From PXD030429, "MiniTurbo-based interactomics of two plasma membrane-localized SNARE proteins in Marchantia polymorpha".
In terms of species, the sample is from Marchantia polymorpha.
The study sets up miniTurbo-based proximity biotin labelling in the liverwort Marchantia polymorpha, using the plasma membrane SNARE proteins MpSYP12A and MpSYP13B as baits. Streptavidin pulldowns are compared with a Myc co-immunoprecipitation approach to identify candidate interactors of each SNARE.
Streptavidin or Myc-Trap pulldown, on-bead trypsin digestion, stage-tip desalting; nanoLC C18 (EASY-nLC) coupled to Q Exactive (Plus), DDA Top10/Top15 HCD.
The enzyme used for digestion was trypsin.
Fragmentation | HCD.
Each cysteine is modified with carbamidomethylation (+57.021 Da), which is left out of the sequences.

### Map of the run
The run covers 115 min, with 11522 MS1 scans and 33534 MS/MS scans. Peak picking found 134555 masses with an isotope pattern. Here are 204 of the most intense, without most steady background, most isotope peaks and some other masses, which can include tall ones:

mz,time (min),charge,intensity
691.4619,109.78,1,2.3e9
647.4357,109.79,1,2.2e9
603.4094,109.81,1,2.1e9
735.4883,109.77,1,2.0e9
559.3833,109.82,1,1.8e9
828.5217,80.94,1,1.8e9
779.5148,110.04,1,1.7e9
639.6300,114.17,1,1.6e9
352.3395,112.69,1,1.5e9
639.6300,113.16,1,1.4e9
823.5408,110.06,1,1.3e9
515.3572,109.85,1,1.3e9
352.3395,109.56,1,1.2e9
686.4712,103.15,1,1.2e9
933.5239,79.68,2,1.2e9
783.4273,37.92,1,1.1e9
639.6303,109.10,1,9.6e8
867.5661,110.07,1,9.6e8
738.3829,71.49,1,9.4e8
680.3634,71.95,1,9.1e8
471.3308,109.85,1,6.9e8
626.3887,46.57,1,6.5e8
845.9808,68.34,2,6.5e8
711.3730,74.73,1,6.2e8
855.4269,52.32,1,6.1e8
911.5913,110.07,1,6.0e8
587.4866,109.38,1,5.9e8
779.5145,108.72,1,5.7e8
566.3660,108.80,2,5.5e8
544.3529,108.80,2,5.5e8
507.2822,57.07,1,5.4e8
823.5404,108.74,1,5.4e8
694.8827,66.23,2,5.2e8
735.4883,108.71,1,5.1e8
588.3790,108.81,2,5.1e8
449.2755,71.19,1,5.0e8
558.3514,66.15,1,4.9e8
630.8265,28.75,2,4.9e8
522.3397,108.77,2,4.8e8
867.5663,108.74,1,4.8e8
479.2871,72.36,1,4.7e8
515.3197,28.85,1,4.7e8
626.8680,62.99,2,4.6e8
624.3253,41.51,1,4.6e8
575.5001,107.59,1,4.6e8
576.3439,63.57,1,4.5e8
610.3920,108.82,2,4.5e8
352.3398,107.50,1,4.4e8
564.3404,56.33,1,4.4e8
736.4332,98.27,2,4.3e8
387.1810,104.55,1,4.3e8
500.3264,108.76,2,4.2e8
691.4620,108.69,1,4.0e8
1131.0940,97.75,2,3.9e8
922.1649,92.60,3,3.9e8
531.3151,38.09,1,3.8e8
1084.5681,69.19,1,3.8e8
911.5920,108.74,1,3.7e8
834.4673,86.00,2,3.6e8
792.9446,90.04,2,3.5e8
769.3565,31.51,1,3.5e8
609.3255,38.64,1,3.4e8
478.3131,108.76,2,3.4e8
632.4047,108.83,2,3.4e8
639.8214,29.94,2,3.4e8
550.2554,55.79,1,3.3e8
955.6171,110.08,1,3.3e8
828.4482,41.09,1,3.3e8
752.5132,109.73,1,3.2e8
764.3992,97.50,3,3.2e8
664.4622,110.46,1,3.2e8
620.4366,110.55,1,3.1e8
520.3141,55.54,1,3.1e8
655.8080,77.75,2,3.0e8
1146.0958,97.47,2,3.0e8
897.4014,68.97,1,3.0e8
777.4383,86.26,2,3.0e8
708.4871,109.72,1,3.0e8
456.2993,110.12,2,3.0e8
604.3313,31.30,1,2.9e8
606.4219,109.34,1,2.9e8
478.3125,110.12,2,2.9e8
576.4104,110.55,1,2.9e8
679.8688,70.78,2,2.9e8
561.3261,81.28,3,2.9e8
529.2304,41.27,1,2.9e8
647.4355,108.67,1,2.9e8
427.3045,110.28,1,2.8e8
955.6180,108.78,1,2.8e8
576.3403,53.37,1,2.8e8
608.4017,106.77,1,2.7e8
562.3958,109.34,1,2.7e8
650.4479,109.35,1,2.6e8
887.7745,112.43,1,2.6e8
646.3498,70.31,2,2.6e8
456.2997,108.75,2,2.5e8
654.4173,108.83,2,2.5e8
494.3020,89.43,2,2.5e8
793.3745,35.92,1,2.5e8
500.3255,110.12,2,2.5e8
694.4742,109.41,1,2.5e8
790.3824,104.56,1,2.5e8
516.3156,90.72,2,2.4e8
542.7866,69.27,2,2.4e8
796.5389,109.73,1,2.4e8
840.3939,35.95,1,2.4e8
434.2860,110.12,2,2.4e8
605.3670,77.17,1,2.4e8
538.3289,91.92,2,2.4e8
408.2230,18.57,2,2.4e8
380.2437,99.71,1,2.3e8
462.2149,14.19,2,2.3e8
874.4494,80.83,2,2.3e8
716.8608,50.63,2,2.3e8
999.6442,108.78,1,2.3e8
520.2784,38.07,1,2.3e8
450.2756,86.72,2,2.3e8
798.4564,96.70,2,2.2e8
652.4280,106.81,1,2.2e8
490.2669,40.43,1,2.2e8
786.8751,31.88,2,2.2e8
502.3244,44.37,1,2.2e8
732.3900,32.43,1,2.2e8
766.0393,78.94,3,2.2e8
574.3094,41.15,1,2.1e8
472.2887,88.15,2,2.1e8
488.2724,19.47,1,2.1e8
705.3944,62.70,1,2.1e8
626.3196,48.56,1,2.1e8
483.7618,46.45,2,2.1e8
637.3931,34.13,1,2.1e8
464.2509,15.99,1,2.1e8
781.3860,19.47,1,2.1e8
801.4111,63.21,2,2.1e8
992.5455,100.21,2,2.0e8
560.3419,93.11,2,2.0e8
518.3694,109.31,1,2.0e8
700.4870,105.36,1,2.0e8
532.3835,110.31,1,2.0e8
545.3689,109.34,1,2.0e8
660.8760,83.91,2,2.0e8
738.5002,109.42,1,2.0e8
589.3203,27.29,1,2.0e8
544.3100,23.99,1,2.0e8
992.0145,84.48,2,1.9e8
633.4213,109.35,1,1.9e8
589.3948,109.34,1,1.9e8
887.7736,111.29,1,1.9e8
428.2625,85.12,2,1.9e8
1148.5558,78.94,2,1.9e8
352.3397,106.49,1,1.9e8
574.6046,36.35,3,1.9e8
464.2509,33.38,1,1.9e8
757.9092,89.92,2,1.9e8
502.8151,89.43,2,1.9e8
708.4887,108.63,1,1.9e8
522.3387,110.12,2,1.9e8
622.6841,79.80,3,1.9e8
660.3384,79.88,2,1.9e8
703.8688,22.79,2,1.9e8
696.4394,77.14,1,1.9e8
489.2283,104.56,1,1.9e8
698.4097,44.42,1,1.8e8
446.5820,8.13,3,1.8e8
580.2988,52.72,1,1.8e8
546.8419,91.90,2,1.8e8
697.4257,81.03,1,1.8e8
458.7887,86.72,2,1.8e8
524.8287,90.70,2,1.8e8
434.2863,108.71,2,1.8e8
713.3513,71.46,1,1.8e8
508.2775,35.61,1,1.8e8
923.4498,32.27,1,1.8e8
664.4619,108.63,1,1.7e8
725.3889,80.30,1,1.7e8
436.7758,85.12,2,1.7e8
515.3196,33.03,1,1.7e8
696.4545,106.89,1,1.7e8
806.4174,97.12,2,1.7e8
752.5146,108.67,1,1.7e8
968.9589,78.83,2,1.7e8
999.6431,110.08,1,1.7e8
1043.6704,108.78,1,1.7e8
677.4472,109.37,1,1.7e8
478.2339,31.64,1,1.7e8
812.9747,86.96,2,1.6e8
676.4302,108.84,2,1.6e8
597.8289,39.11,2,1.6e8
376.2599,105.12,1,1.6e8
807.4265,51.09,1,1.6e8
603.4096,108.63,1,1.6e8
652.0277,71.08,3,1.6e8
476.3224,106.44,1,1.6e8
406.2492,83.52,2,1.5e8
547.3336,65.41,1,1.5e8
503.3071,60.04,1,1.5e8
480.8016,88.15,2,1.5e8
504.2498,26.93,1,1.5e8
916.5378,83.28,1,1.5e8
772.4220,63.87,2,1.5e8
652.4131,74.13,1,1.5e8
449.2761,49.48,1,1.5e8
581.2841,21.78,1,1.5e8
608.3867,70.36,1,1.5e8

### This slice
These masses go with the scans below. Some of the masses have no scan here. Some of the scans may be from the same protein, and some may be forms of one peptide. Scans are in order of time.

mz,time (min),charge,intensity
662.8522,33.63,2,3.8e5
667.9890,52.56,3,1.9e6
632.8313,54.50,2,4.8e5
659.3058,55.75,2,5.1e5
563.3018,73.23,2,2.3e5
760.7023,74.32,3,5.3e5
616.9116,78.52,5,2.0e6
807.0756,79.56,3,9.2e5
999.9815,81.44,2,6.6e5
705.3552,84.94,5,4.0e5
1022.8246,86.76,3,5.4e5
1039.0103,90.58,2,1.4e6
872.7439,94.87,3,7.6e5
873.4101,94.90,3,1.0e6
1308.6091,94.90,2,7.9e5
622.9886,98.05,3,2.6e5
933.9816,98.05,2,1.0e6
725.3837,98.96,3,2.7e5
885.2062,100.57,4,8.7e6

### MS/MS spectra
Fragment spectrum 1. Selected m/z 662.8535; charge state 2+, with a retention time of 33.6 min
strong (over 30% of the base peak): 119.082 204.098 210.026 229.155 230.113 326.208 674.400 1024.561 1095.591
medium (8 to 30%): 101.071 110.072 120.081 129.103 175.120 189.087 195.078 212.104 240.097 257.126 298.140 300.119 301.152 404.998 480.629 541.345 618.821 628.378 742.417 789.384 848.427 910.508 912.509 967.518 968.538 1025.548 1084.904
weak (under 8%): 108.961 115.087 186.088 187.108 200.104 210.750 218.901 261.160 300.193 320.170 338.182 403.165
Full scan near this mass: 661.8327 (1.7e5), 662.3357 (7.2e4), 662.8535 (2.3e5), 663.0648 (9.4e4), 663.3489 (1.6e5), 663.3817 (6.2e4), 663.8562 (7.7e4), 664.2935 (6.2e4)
Top candidate: TQAGGPANSGPLVR
Confidence: near certain, 99%
Alternatives: none close
Source protein: BTB domain-containing protein (AXG93_3005s1200, A0A176WM81)
Ions assigned: 175.12 y1, 541.35 y5, 628.38 y6, 742.42 y7, 910.51 y9, 967.52 y10, 1024.56 y11, 1095.59 y12, 230.11 b2, 301.15 b3, 212.10 b2-H2O, 186.09 int(AGG), 257.13 int(QAG), 101.07 Q immonium

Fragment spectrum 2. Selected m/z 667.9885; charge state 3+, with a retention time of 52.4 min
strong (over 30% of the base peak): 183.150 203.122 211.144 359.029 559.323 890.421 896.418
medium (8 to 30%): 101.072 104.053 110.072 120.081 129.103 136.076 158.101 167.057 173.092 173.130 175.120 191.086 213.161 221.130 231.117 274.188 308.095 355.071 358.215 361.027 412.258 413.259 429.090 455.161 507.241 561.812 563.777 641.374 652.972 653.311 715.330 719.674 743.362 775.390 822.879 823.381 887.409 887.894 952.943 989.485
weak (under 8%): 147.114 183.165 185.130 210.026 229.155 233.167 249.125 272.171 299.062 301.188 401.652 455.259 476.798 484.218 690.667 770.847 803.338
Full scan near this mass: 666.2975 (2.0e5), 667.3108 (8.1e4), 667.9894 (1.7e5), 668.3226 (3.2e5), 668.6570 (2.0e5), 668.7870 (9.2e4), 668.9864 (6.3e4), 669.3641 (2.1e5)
Top candidate: PLFSQSSEHVDSEPSVTR
Confidence: near certain, 99%
Alternatives: none close
Source protein: AAA+ ATPase domain-containing protein (Mp_3g06170, A0AAF6AXX9)
Ions assigned: 175.12 y1, 559.32 y5, 775.39 y7, 890.42 y8, 989.49 y9, 563.78 y10^2+, 715.33 y13^2+, 822.88 y15^2+, 896.42 y16^2+, 952.94 y17^2+, 211.14 b2, 358.22 b3, 507.24 b9^2+, 770.85 b14^2+, 887.41 y16-H2O^2+, 887.89 y16-NH3^2+, 183.15 a2, 101.07 Q immonium, 110.07 H immonium, 120.08 F immonium, 823.38 y15^2+ isotope

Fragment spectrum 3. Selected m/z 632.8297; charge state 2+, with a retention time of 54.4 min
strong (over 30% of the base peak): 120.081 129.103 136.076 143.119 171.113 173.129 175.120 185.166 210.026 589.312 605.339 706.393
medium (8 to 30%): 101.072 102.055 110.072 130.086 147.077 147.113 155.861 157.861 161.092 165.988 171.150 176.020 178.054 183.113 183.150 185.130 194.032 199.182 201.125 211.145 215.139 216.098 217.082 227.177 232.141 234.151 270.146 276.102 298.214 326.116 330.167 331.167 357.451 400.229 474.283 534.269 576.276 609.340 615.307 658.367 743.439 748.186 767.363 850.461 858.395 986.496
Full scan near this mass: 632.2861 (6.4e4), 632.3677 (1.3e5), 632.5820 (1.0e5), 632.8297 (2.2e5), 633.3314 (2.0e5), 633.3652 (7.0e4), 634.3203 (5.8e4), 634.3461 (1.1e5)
Top candidate: not identified

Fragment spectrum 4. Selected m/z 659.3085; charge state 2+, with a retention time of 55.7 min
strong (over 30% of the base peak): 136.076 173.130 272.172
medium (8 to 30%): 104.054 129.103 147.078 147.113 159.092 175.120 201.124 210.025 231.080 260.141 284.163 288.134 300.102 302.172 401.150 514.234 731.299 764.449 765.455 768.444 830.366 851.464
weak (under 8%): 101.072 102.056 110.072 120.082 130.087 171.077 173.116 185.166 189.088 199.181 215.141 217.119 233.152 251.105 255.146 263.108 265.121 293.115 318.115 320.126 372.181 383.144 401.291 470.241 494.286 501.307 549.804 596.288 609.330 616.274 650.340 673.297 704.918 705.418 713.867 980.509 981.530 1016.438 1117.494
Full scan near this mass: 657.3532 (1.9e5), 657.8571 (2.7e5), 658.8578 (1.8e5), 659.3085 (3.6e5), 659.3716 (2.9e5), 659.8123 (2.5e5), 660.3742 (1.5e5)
Top candidate: SLTWVDNDDPR
Confidence: near certain, 99%
Alternatives: none close
Source protein: BTB domain-containing protein (AXG93_3005s1200, A0A176WM81)
Ions assigned: 175.12 y1, 272.17 y2, 616.27 y5, 731.30 y6, 830.37 y7, 1016.44 y8, 1117.49 y9, 201.12 b2, 302.17 b3, 255.15 y2-NH3, 284.16 b3-H2O, 470.24 b4-H2O, 173.13 a2, 215.14 int(LT), 260.14 int(TW-CO), 288.13 int(TW), 159.09 W immonium

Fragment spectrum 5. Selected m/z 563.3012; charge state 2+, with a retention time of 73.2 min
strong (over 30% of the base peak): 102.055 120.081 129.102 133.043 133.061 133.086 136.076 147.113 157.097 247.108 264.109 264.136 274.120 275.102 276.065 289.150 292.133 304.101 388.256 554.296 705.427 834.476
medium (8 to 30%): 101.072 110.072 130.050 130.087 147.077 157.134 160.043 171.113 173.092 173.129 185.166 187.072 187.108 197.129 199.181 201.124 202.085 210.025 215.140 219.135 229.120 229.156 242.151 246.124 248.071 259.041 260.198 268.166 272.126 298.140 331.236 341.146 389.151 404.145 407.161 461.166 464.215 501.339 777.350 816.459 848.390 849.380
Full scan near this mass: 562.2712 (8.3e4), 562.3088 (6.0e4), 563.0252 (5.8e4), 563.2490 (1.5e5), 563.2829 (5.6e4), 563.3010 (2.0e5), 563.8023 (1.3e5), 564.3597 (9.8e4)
Top candidate: QYEGFLGAIK
Confidence: near certain, 99%
Alternatives: none close
Source protein: Mediator complex subunit 15 KIX domain-containing protein (AXG93_1976s1060, A0A176VEU0)
Ions assigned: 147.11 y1, 260.20 y2, 331.24 y3, 388.26 y4, 501.34 y5, 705.43 y7, 834.48 y8, 292.13 b2, 129.10 y1-H2O, 130.09 y1-NH3, 816.46 y8-H2O, 274.12 b2-H2O, 275.10 b2-NH3, 404.15 b3-NH3, 461.17 b4-NH3, 777.35 b7-H2O, 848.39 b8-H2O, 849.38 b8-NH3, 101.07 a1, 264.14 a2, 554.30 precursor-H2O^2+, 171.11 int(LG), 187.07 int(EG), 242.15 int(LGA), 102.06 E immonium, 120.08 F immonium, 136.08 Y immonium

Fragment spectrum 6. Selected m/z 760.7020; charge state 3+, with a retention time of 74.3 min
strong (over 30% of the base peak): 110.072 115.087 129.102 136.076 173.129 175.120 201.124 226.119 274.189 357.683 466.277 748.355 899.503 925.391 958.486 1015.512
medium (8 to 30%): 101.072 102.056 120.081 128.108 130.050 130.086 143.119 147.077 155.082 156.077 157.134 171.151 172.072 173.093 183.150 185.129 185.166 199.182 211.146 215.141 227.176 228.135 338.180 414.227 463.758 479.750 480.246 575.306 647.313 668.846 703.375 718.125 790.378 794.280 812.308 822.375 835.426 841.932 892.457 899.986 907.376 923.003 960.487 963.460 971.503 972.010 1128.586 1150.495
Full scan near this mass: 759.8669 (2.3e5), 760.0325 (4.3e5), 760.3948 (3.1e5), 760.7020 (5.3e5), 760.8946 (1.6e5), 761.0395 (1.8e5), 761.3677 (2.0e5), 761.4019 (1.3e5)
Top candidate: EAHTEEDLPQIGPITEEDVR as its M+2 isotope
Confidence: very likely, 90%
Alternatives: none close
Source protein: AAA+ ATPase domain-containing protein (Mp_3g06170, A0AAF6AXX9)
Ions assigned: 175.12 y1, 274.19 y2, 748.36 y6, 958.49 y8, 479.75 y8^2+, 1015.51 y9, 1128.59 y10, 812.31 b7, 925.39 b8, 1150.50 b10, 668.85 y12-NH3^2+, 907.38 b8-H2O, 102.06 a1, 173.09 a2, 101.07 Q immonium, 110.07 H immonium

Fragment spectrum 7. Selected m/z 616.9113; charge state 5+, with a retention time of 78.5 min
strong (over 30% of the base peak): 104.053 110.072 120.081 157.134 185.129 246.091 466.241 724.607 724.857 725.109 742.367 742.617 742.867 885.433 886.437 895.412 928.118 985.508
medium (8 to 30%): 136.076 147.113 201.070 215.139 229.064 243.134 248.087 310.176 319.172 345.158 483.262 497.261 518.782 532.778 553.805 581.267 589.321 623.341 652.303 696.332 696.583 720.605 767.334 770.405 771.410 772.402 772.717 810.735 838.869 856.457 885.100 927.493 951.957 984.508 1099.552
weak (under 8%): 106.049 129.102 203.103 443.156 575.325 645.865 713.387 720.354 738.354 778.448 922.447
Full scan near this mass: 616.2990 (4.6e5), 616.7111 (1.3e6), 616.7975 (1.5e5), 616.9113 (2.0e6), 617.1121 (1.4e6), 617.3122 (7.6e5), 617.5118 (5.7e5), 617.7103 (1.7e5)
Top candidate: IALETTRPSAHLLADRYEQFDADFGSR as its M+1 isotope
Confidence: very likely, 90%
Alternatives: none close
Source protein: AAA+ ATPase domain-containing protein (Mp_3g06170, A0AAF6AXX9)
Ions assigned: 319.17 y3, 466.24 y4, 581.27 y5, 652.30 y6, 767.33 y7, 838.87 y14^2+, 895.41 y15^2+, 951.96 y16^2+, 885.10 y23^3+, 928.12 y24^3+, 185.13 b2, 589.32 b11^2+, 645.87 b12^2+, 157.13 a2, 110.07 H immonium, 120.08 F immonium, 136.08 Y immonium, 885.43 y23^3+ isotope

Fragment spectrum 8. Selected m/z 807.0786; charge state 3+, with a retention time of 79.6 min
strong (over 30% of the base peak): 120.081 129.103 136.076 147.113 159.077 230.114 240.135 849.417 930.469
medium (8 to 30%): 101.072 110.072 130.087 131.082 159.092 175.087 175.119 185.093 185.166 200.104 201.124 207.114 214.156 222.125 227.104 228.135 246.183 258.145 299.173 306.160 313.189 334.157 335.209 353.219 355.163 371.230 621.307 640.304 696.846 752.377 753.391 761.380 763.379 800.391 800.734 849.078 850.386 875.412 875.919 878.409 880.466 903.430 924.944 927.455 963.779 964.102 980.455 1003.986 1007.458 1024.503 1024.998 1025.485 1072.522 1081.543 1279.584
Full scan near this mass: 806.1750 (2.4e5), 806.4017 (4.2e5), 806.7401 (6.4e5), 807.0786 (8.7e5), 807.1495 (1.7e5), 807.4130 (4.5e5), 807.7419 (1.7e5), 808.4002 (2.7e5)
Top candidate: EKLAQVIEDADYYKDEVYVK as its M+1 isotope
Confidence: very likely, 90%
Alternatives: none close
Source protein: Clathrin light chain (AXG93_3661s1410, A0A176VMV7)
Ions assigned: 147.11 y1, 246.18 y2, 752.38 y6, 880.47 y7, 696.85 y11^2+, 875.41 y14^2+, 924.94 y15^2+, 1024.50 y17^2+, 258.15 b2, 371.23 b3, 129.10 y1-H2O, 130.09 y1-NH3, 980.46 y16-NH3^2+, 1072.52 y18-NH3^2+, 240.14 b2-H2O, 353.22 b3-H2O, 800.73 precursor-H2O^3+, 299.17 int(AQV), 313.19 int(LAQ), 101.07 Q immonium, 136.08 Y immonium, 875.92 y14^2+ isotope, 1025.00 y17^2+ isotope

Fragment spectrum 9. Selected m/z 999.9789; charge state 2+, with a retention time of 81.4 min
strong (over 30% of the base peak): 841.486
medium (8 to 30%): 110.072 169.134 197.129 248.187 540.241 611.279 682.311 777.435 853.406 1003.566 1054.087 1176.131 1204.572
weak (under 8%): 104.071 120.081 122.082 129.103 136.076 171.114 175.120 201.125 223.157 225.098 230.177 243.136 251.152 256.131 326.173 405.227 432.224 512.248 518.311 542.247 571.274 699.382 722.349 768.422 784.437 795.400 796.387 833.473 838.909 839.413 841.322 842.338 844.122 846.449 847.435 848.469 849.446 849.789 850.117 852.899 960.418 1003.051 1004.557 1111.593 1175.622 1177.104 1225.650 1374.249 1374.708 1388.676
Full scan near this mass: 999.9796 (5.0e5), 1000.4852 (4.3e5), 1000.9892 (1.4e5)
Top candidate: ISDSHAAIGADDFPGLHIY
Confidence: near certain, 99%
Alternatives: none close
Source protein: BTB domain-containing protein (AXG93_3005s1200, A0A176WM81)
Ions assigned: 432.22 y3, 699.38 y6, 846.45 y7, 1204.57 y11, 1388.68 y13, 201.13 b2, 540.24 b5, 611.28 b6, 682.31 b7, 795.40 b8, 852.90 b17^2+, 512.25 a5, 405.23 int(PGLH), 518.31 int(PGLHI), 110.07 H immonium, 120.08 F immonium, 136.08 Y immonium, 853.41 b17^2+ isotope

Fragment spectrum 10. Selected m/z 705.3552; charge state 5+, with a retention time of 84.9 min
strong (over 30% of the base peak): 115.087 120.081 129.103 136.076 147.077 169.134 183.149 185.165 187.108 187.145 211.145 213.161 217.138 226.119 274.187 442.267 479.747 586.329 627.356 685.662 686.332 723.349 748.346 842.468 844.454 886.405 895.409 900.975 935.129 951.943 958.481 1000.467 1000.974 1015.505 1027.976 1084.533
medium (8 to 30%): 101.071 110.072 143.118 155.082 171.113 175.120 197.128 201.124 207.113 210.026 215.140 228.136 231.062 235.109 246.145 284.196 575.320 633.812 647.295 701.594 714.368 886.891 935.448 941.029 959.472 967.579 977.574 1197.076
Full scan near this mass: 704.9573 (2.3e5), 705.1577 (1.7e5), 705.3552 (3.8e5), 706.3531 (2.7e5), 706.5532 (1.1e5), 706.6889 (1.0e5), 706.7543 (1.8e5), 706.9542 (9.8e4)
Top candidate: LMTELERLEKEAHTEEDLPQIGPITEEDVR as its M+2 isotope
Confidence: very likely, 85%
Alternatives: none close
Source protein: AAA+ ATPase domain-containing protein (Mp_3g06170, A0AAF6AXX9)
Ions assigned: 175.12 y1, 274.19 y2, 647.30 y5, 748.35 y6, 958.48 y8, 479.75 y8^2+, 1015.51 y9, 1027.98 b17^2+, 685.66 b17^3+, 1084.53 b18^2+, 723.35 b18^3+, 1197.08 b20^2+, 217.14 a2, 101.07 Q immonium, 110.07 H immonium

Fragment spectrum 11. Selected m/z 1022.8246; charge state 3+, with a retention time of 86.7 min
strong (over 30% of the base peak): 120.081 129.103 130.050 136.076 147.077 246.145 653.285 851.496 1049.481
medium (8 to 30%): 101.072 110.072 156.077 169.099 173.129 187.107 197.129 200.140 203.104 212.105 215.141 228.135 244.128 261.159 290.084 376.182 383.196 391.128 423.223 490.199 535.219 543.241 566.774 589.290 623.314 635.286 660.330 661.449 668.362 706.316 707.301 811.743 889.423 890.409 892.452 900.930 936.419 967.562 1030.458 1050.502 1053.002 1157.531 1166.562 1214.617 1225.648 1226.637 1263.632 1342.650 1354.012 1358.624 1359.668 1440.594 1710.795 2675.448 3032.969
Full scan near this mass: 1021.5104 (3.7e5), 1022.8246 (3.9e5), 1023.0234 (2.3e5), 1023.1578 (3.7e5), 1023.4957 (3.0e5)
Top candidate: HLDATDPWLTLTETNPELEETAGGVDNK
Confidence: very likely, 90%
Alternatives: none close
Source protein: BTB domain-containing protein (AXG93_3005s1200, A0A176WM81)
Ions assigned: 261.16 y2, 376.18 y3, 589.29 y6, 660.33 y7, 890.41 y9, 566.77 y11^2+, 1358.62 y13, 653.29 b6, 936.42 b8, 1263.63 b11, 129.10 y1-H2O, 244.13 y2-NH3, 635.29 b6-H2O, 623.31 b11-H2O^2+, 110.07 H immonium

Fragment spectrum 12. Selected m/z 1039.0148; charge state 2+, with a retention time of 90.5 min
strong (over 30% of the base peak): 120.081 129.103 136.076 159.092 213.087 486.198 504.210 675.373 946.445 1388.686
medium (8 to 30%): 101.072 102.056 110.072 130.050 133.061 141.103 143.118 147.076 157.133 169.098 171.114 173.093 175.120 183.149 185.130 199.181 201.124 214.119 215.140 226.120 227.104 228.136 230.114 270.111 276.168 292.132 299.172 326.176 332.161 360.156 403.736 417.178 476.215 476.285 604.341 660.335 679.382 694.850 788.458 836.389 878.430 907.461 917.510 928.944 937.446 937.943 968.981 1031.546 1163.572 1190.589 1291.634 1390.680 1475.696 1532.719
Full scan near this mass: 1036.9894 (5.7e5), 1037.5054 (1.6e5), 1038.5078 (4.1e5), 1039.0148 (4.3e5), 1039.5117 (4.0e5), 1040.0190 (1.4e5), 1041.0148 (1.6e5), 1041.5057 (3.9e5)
Top candidate: ALPDFGSPEMNELAQSITR as its M+1 isotope
Confidence: very likely, 90%
Alternatives: none close
Source protein: AAA+ ATPase domain-containing protein (Mp_3g06170, A0AAF6AXX9)
Ions assigned: 175.12 y1, 276.17 y2, 476.29 y4, 604.34 y5, 675.37 y6, 788.46 y7, 917.51 y8, 1031.55 y9, 1291.63 y11, 1388.69 y12, 694.85 y12^2+, 1475.70 y13, 1532.72 y14, 946.45 y17^2+, 185.13 b2, 937.45 y17-H2O^2+, 937.94 y17-NH3^2+, 157.13 a2, 292.13 int(FGS), 360.16 int(PDF), 417.18 int(PDFG), 504.21 int(PDFGS), 101.07 Q immonium, 102.06 E immonium, 120.08 F immonium

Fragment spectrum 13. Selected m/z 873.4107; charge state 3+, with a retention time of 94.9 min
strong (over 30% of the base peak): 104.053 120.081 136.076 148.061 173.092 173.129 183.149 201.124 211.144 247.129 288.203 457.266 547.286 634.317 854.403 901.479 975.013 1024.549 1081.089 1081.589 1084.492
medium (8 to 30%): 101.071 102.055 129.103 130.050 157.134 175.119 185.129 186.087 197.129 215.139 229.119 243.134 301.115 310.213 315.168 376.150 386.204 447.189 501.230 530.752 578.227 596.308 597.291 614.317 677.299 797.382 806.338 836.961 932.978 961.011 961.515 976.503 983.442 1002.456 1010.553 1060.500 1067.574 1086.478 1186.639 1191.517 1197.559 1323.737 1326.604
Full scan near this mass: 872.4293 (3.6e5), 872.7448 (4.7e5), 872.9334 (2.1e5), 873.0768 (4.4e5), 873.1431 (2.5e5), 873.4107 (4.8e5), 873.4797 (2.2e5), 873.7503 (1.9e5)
Top candidate: TVNADLPYDAMVELTEGYSGSDIR as its M+2 isotope
Confidence: near certain, 99%
Alternatives: none close
Source protein: AAA+ ATPase domain-containing protein (Mp_3g06170, A0AAF6AXX9)
Ions assigned: 175.12 y1, 288.20 y2, 547.29 y5, 634.32 y6, 797.38 y7, 854.40 y8, 983.44 y9, 1084.49 y10, 1326.60 y12, 201.12 b2, 315.17 b3, 386.20 b4, 501.23 b5, 614.32 b6, 1060.50 b10, 596.31 b6-H2O, 597.29 b6-NH3, 173.13 a2, 301.12 int(NAD), 376.15 int(PYD), 447.19 int(PYDA), 578.23 int(PYDAM), 677.30 int(PYDAMV), 102.06 E immonium, 104.05 M immonium, 136.08 Y immonium

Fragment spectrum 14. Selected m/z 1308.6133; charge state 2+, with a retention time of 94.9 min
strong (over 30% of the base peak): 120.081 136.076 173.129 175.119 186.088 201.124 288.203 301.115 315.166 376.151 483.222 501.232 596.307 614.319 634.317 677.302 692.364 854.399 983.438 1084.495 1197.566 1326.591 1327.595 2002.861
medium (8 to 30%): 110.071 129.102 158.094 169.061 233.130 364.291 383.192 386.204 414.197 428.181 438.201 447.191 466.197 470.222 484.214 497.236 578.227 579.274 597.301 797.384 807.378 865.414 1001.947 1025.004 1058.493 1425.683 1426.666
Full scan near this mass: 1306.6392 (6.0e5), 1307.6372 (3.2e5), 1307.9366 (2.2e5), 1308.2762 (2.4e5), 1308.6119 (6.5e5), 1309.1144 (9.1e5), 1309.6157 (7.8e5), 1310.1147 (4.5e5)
Top candidate: TVNADLPYDAMVELTEGYSGSDIR
Confidence: near certain, 99%
Alternatives: none close
Source protein: AAA+ ATPase domain-containing protein (Mp_3g06170, A0AAF6AXX9)
Ions assigned: 175.12 y1, 288.20 y2, 634.32 y6, 797.38 y7, 854.40 y8, 983.44 y9, 1084.50 y10, 1197.57 y11, 1425.68 y13, 1001.95 y18^2+, 1058.49 y19^2+, 201.12 b2, 315.17 b3, 386.20 b4, 501.23 b5, 614.32 b6, 158.09 y1-NH3, 483.22 b5-H2O, 596.31 b6-H2O, 173.13 a2, 186.09 int(NA), 301.12 int(NAD), 376.15 int(PYD), 414.20 int(NADL), 447.19 int(PYDA), 578.23 int(PYDAM), 677.30 int(PYDAMV), 136.08 Y immonium

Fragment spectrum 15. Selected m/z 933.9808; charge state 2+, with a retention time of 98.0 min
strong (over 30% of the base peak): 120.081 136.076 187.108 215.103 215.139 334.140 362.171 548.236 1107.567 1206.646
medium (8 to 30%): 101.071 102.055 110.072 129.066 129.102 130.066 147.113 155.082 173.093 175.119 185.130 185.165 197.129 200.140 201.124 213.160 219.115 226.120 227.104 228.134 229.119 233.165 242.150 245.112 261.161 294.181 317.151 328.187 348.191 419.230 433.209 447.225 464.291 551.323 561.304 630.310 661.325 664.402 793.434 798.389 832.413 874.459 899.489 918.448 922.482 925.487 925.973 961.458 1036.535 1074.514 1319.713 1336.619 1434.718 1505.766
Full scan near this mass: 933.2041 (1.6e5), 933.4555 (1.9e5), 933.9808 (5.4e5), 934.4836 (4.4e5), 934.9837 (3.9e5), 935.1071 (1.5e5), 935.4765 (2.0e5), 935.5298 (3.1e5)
Top candidate: DVFADIVANEELSGLFK
Confidence: near certain, 99%
Alternatives: none close
Source protein: BTB domain-containing protein (AXG93_3005s1200, A0A176WM81)
Ions assigned: 147.11 y1, 294.18 y2, 464.29 y4, 551.32 y5, 664.40 y6, 793.43 y7, 922.48 y8, 1036.54 y9, 1107.57 y10, 1206.65 y11, 1319.71 y12, 1505.77 y14, 215.10 b2, 362.17 b3, 433.21 b4, 548.24 b5, 661.33 b6, 1074.51 b10, 129.10 y1-H2O, 187.11 a2, 185.17 int(IV-CO), 201.12 int(LS), 213.16 int(IV), 219.12 int(FA), 229.12 int(DI), 233.17 int(LF-CO), 261.16 int(LF), 328.19 int(DIV), 334.14 int(FAD), 447.23 int(FADI), 102.06 E immonium, 120.08 F immonium

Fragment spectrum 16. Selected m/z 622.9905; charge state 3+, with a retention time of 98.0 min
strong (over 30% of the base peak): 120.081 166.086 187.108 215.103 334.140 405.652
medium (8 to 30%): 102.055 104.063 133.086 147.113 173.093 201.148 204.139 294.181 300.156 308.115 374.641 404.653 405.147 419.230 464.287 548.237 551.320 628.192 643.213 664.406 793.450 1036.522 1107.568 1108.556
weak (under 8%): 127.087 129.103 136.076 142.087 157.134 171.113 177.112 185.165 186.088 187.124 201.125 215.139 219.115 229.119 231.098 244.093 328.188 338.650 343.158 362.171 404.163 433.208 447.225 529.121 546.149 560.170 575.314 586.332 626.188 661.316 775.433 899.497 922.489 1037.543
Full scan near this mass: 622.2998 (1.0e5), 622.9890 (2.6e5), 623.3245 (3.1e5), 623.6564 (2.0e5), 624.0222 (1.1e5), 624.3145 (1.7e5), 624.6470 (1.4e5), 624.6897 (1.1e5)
The same neutral mass as scan 15, in a different charge state and at about the same time. Recurring here: that scan's y2, y4, y5, y6, y7, y8, y9 and y10.
Top candidate: DVFADIVANEELSGLFK
Confidence: near certain, 99%
Alternatives: none close
Source protein: BTB domain-containing protein (AXG93_3005s1200, A0A176WM81)
Ions assigned: 147.11 y1, 294.18 y2, 204.14 y3^2+, 464.29 y4, 551.32 y5, 664.41 y6, 793.45 y7, 922.49 y8, 1036.52 y9, 1107.57 y10, 215.10 b2, 362.17 b3, 433.21 b4, 548.24 b5, 661.32 b6, 129.10 y1-H2O, 775.43 y7-H2O, 187.11 a2, 171.11 int(VA), 186.09 int(AN), 201.13 int(LS), 219.12 int(FA), 229.12 int(DI), 244.09 int(NE), 300.16 int(ADI), 328.19 int(DIV), 334.14 int(FAD), 447.23 int(FADI), 102.06 E immonium, 120.08 F immonium

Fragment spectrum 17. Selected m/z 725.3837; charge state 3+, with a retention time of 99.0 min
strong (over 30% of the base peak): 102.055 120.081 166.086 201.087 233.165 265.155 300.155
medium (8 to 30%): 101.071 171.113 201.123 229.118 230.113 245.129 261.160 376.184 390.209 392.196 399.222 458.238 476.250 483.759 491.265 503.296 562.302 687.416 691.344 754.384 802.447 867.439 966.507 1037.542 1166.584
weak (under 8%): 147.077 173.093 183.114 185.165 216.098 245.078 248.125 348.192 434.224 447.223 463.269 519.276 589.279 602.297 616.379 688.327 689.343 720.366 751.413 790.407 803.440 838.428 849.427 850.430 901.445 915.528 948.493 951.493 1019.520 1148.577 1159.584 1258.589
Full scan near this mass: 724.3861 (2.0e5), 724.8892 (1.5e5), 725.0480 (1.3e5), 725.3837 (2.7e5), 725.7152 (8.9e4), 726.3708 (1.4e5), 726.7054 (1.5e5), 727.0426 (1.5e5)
Top candidate: HFAPSTIFLDEIDAIISQR as its M+1 isotope
Confidence: very likely, 95%
Alternatives: none close
Source protein: AAA+ ATPase domain-containing protein (Mp_3g06170, A0AAF6AXX9)
Ions assigned: 390.21 y3, 503.30 y4, 616.38 y5, 687.42 y6, 802.45 y7, 915.53 y8, 1159.58 y10, 754.38 b7, 901.45 b8, 1258.59 b11, 300.16 int(IDA), 376.18 int(FLD), 399.22 int(PSTI), 101.07 Q immonium, 102.06 E immonium, 120.08 F immonium

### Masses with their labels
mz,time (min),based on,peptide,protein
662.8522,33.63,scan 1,TQAGGPANSGPLVR,BTB domain-containing protein (A0A176WM81)
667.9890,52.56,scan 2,PLFSQSSEHVDSEPSVTR,AAA+ ATPase domain-containing protein (A0AAF6AXX9)
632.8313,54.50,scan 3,unassigned,-
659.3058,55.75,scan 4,SLTWVDNDDPR,BTB domain-containing protein (A0A176WM81)
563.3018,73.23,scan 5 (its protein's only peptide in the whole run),QYEGFLGAIK,Mediator complex subunit 15 KIX domain-containing protein (A0A176VEU0) (rests on one peptide)
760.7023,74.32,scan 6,EAHTEEDLPQIGPITEEDVR as its M+2 isotope,AAA+ ATPase domain-containing protein (A0AAF6AXX9)
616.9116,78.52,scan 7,IALETTRPSAHLLADRYEQFDADFGSR as its M+1 isotope,AAA+ ATPase domain-containing protein (A0AAF6AXX9)
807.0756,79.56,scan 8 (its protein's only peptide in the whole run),EKLAQVIEDADYYKDEVYVK as its M+1 isotope,Clathrin light chain (A0A176VMV7) (rests on one peptide)
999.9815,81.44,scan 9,ISDSHAAIGADDFPGLHIY,BTB domain-containing protein (A0A176WM81)
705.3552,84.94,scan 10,LMTELERLEKEAHTEEDLPQIGPITEEDVR as its M+2 isotope,AAA+ ATPase domain-containing protein (A0AAF6AXX9)
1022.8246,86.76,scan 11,HLDATDPWLTLTETNPELEETAGGVDNK,BTB domain-containing protein (A0A176WM81)
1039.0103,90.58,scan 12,ALPDFGSPEMNELAQSITR as its M+1 isotope,AAA+ ATPase domain-containing protein (A0AAF6AXX9)
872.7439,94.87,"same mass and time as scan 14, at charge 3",TVNADLPYDAMVELTEGYSGSDIR,AAA+ ATPase domain-containing protein (A0AAF6AXX9)
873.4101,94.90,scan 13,TVNADLPYDAMVELTEGYSGSDIR as its M+2 isotope,AAA+ ATPase domain-containing protein (A0AAF6AXX9)
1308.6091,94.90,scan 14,TVNADLPYDAMVELTEGYSGSDIR,AAA+ ATPase domain-containing protein (A0AAF6AXX9)
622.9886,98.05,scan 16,DVFADIVANEELSGLFK,BTB domain-containing protein (A0A176WM81)
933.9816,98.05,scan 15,DVFADIVANEELSGLFK,BTB domain-containing protein (A0A176WM81)
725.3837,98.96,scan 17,HFAPSTIFLDEIDAIISQR as its M+1 isotope,AAA+ ATPase domain-containing protein (A0AAF6AXX9)
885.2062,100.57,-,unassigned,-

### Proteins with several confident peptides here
- Scans 1, 4, 9, 11, 15 and 16: 5 peptides of BTB domain-containing protein (AXG93_3005s1200, A0A176WM81). These scans cover residues 2-15, 185-203, 213-223, 336-352 and 367-394 of its 497 residues.
- Scans 2, 6, 7, 10, 12, 13, 14 and 17: 7 peptides of AAA+ ATPase domain-containing protein (Mp_3g06170, A0AAF6AXX9). These scans cover residues 2-19, 119-137, 239-257, 333-356 and 370-426 of its 428 residues.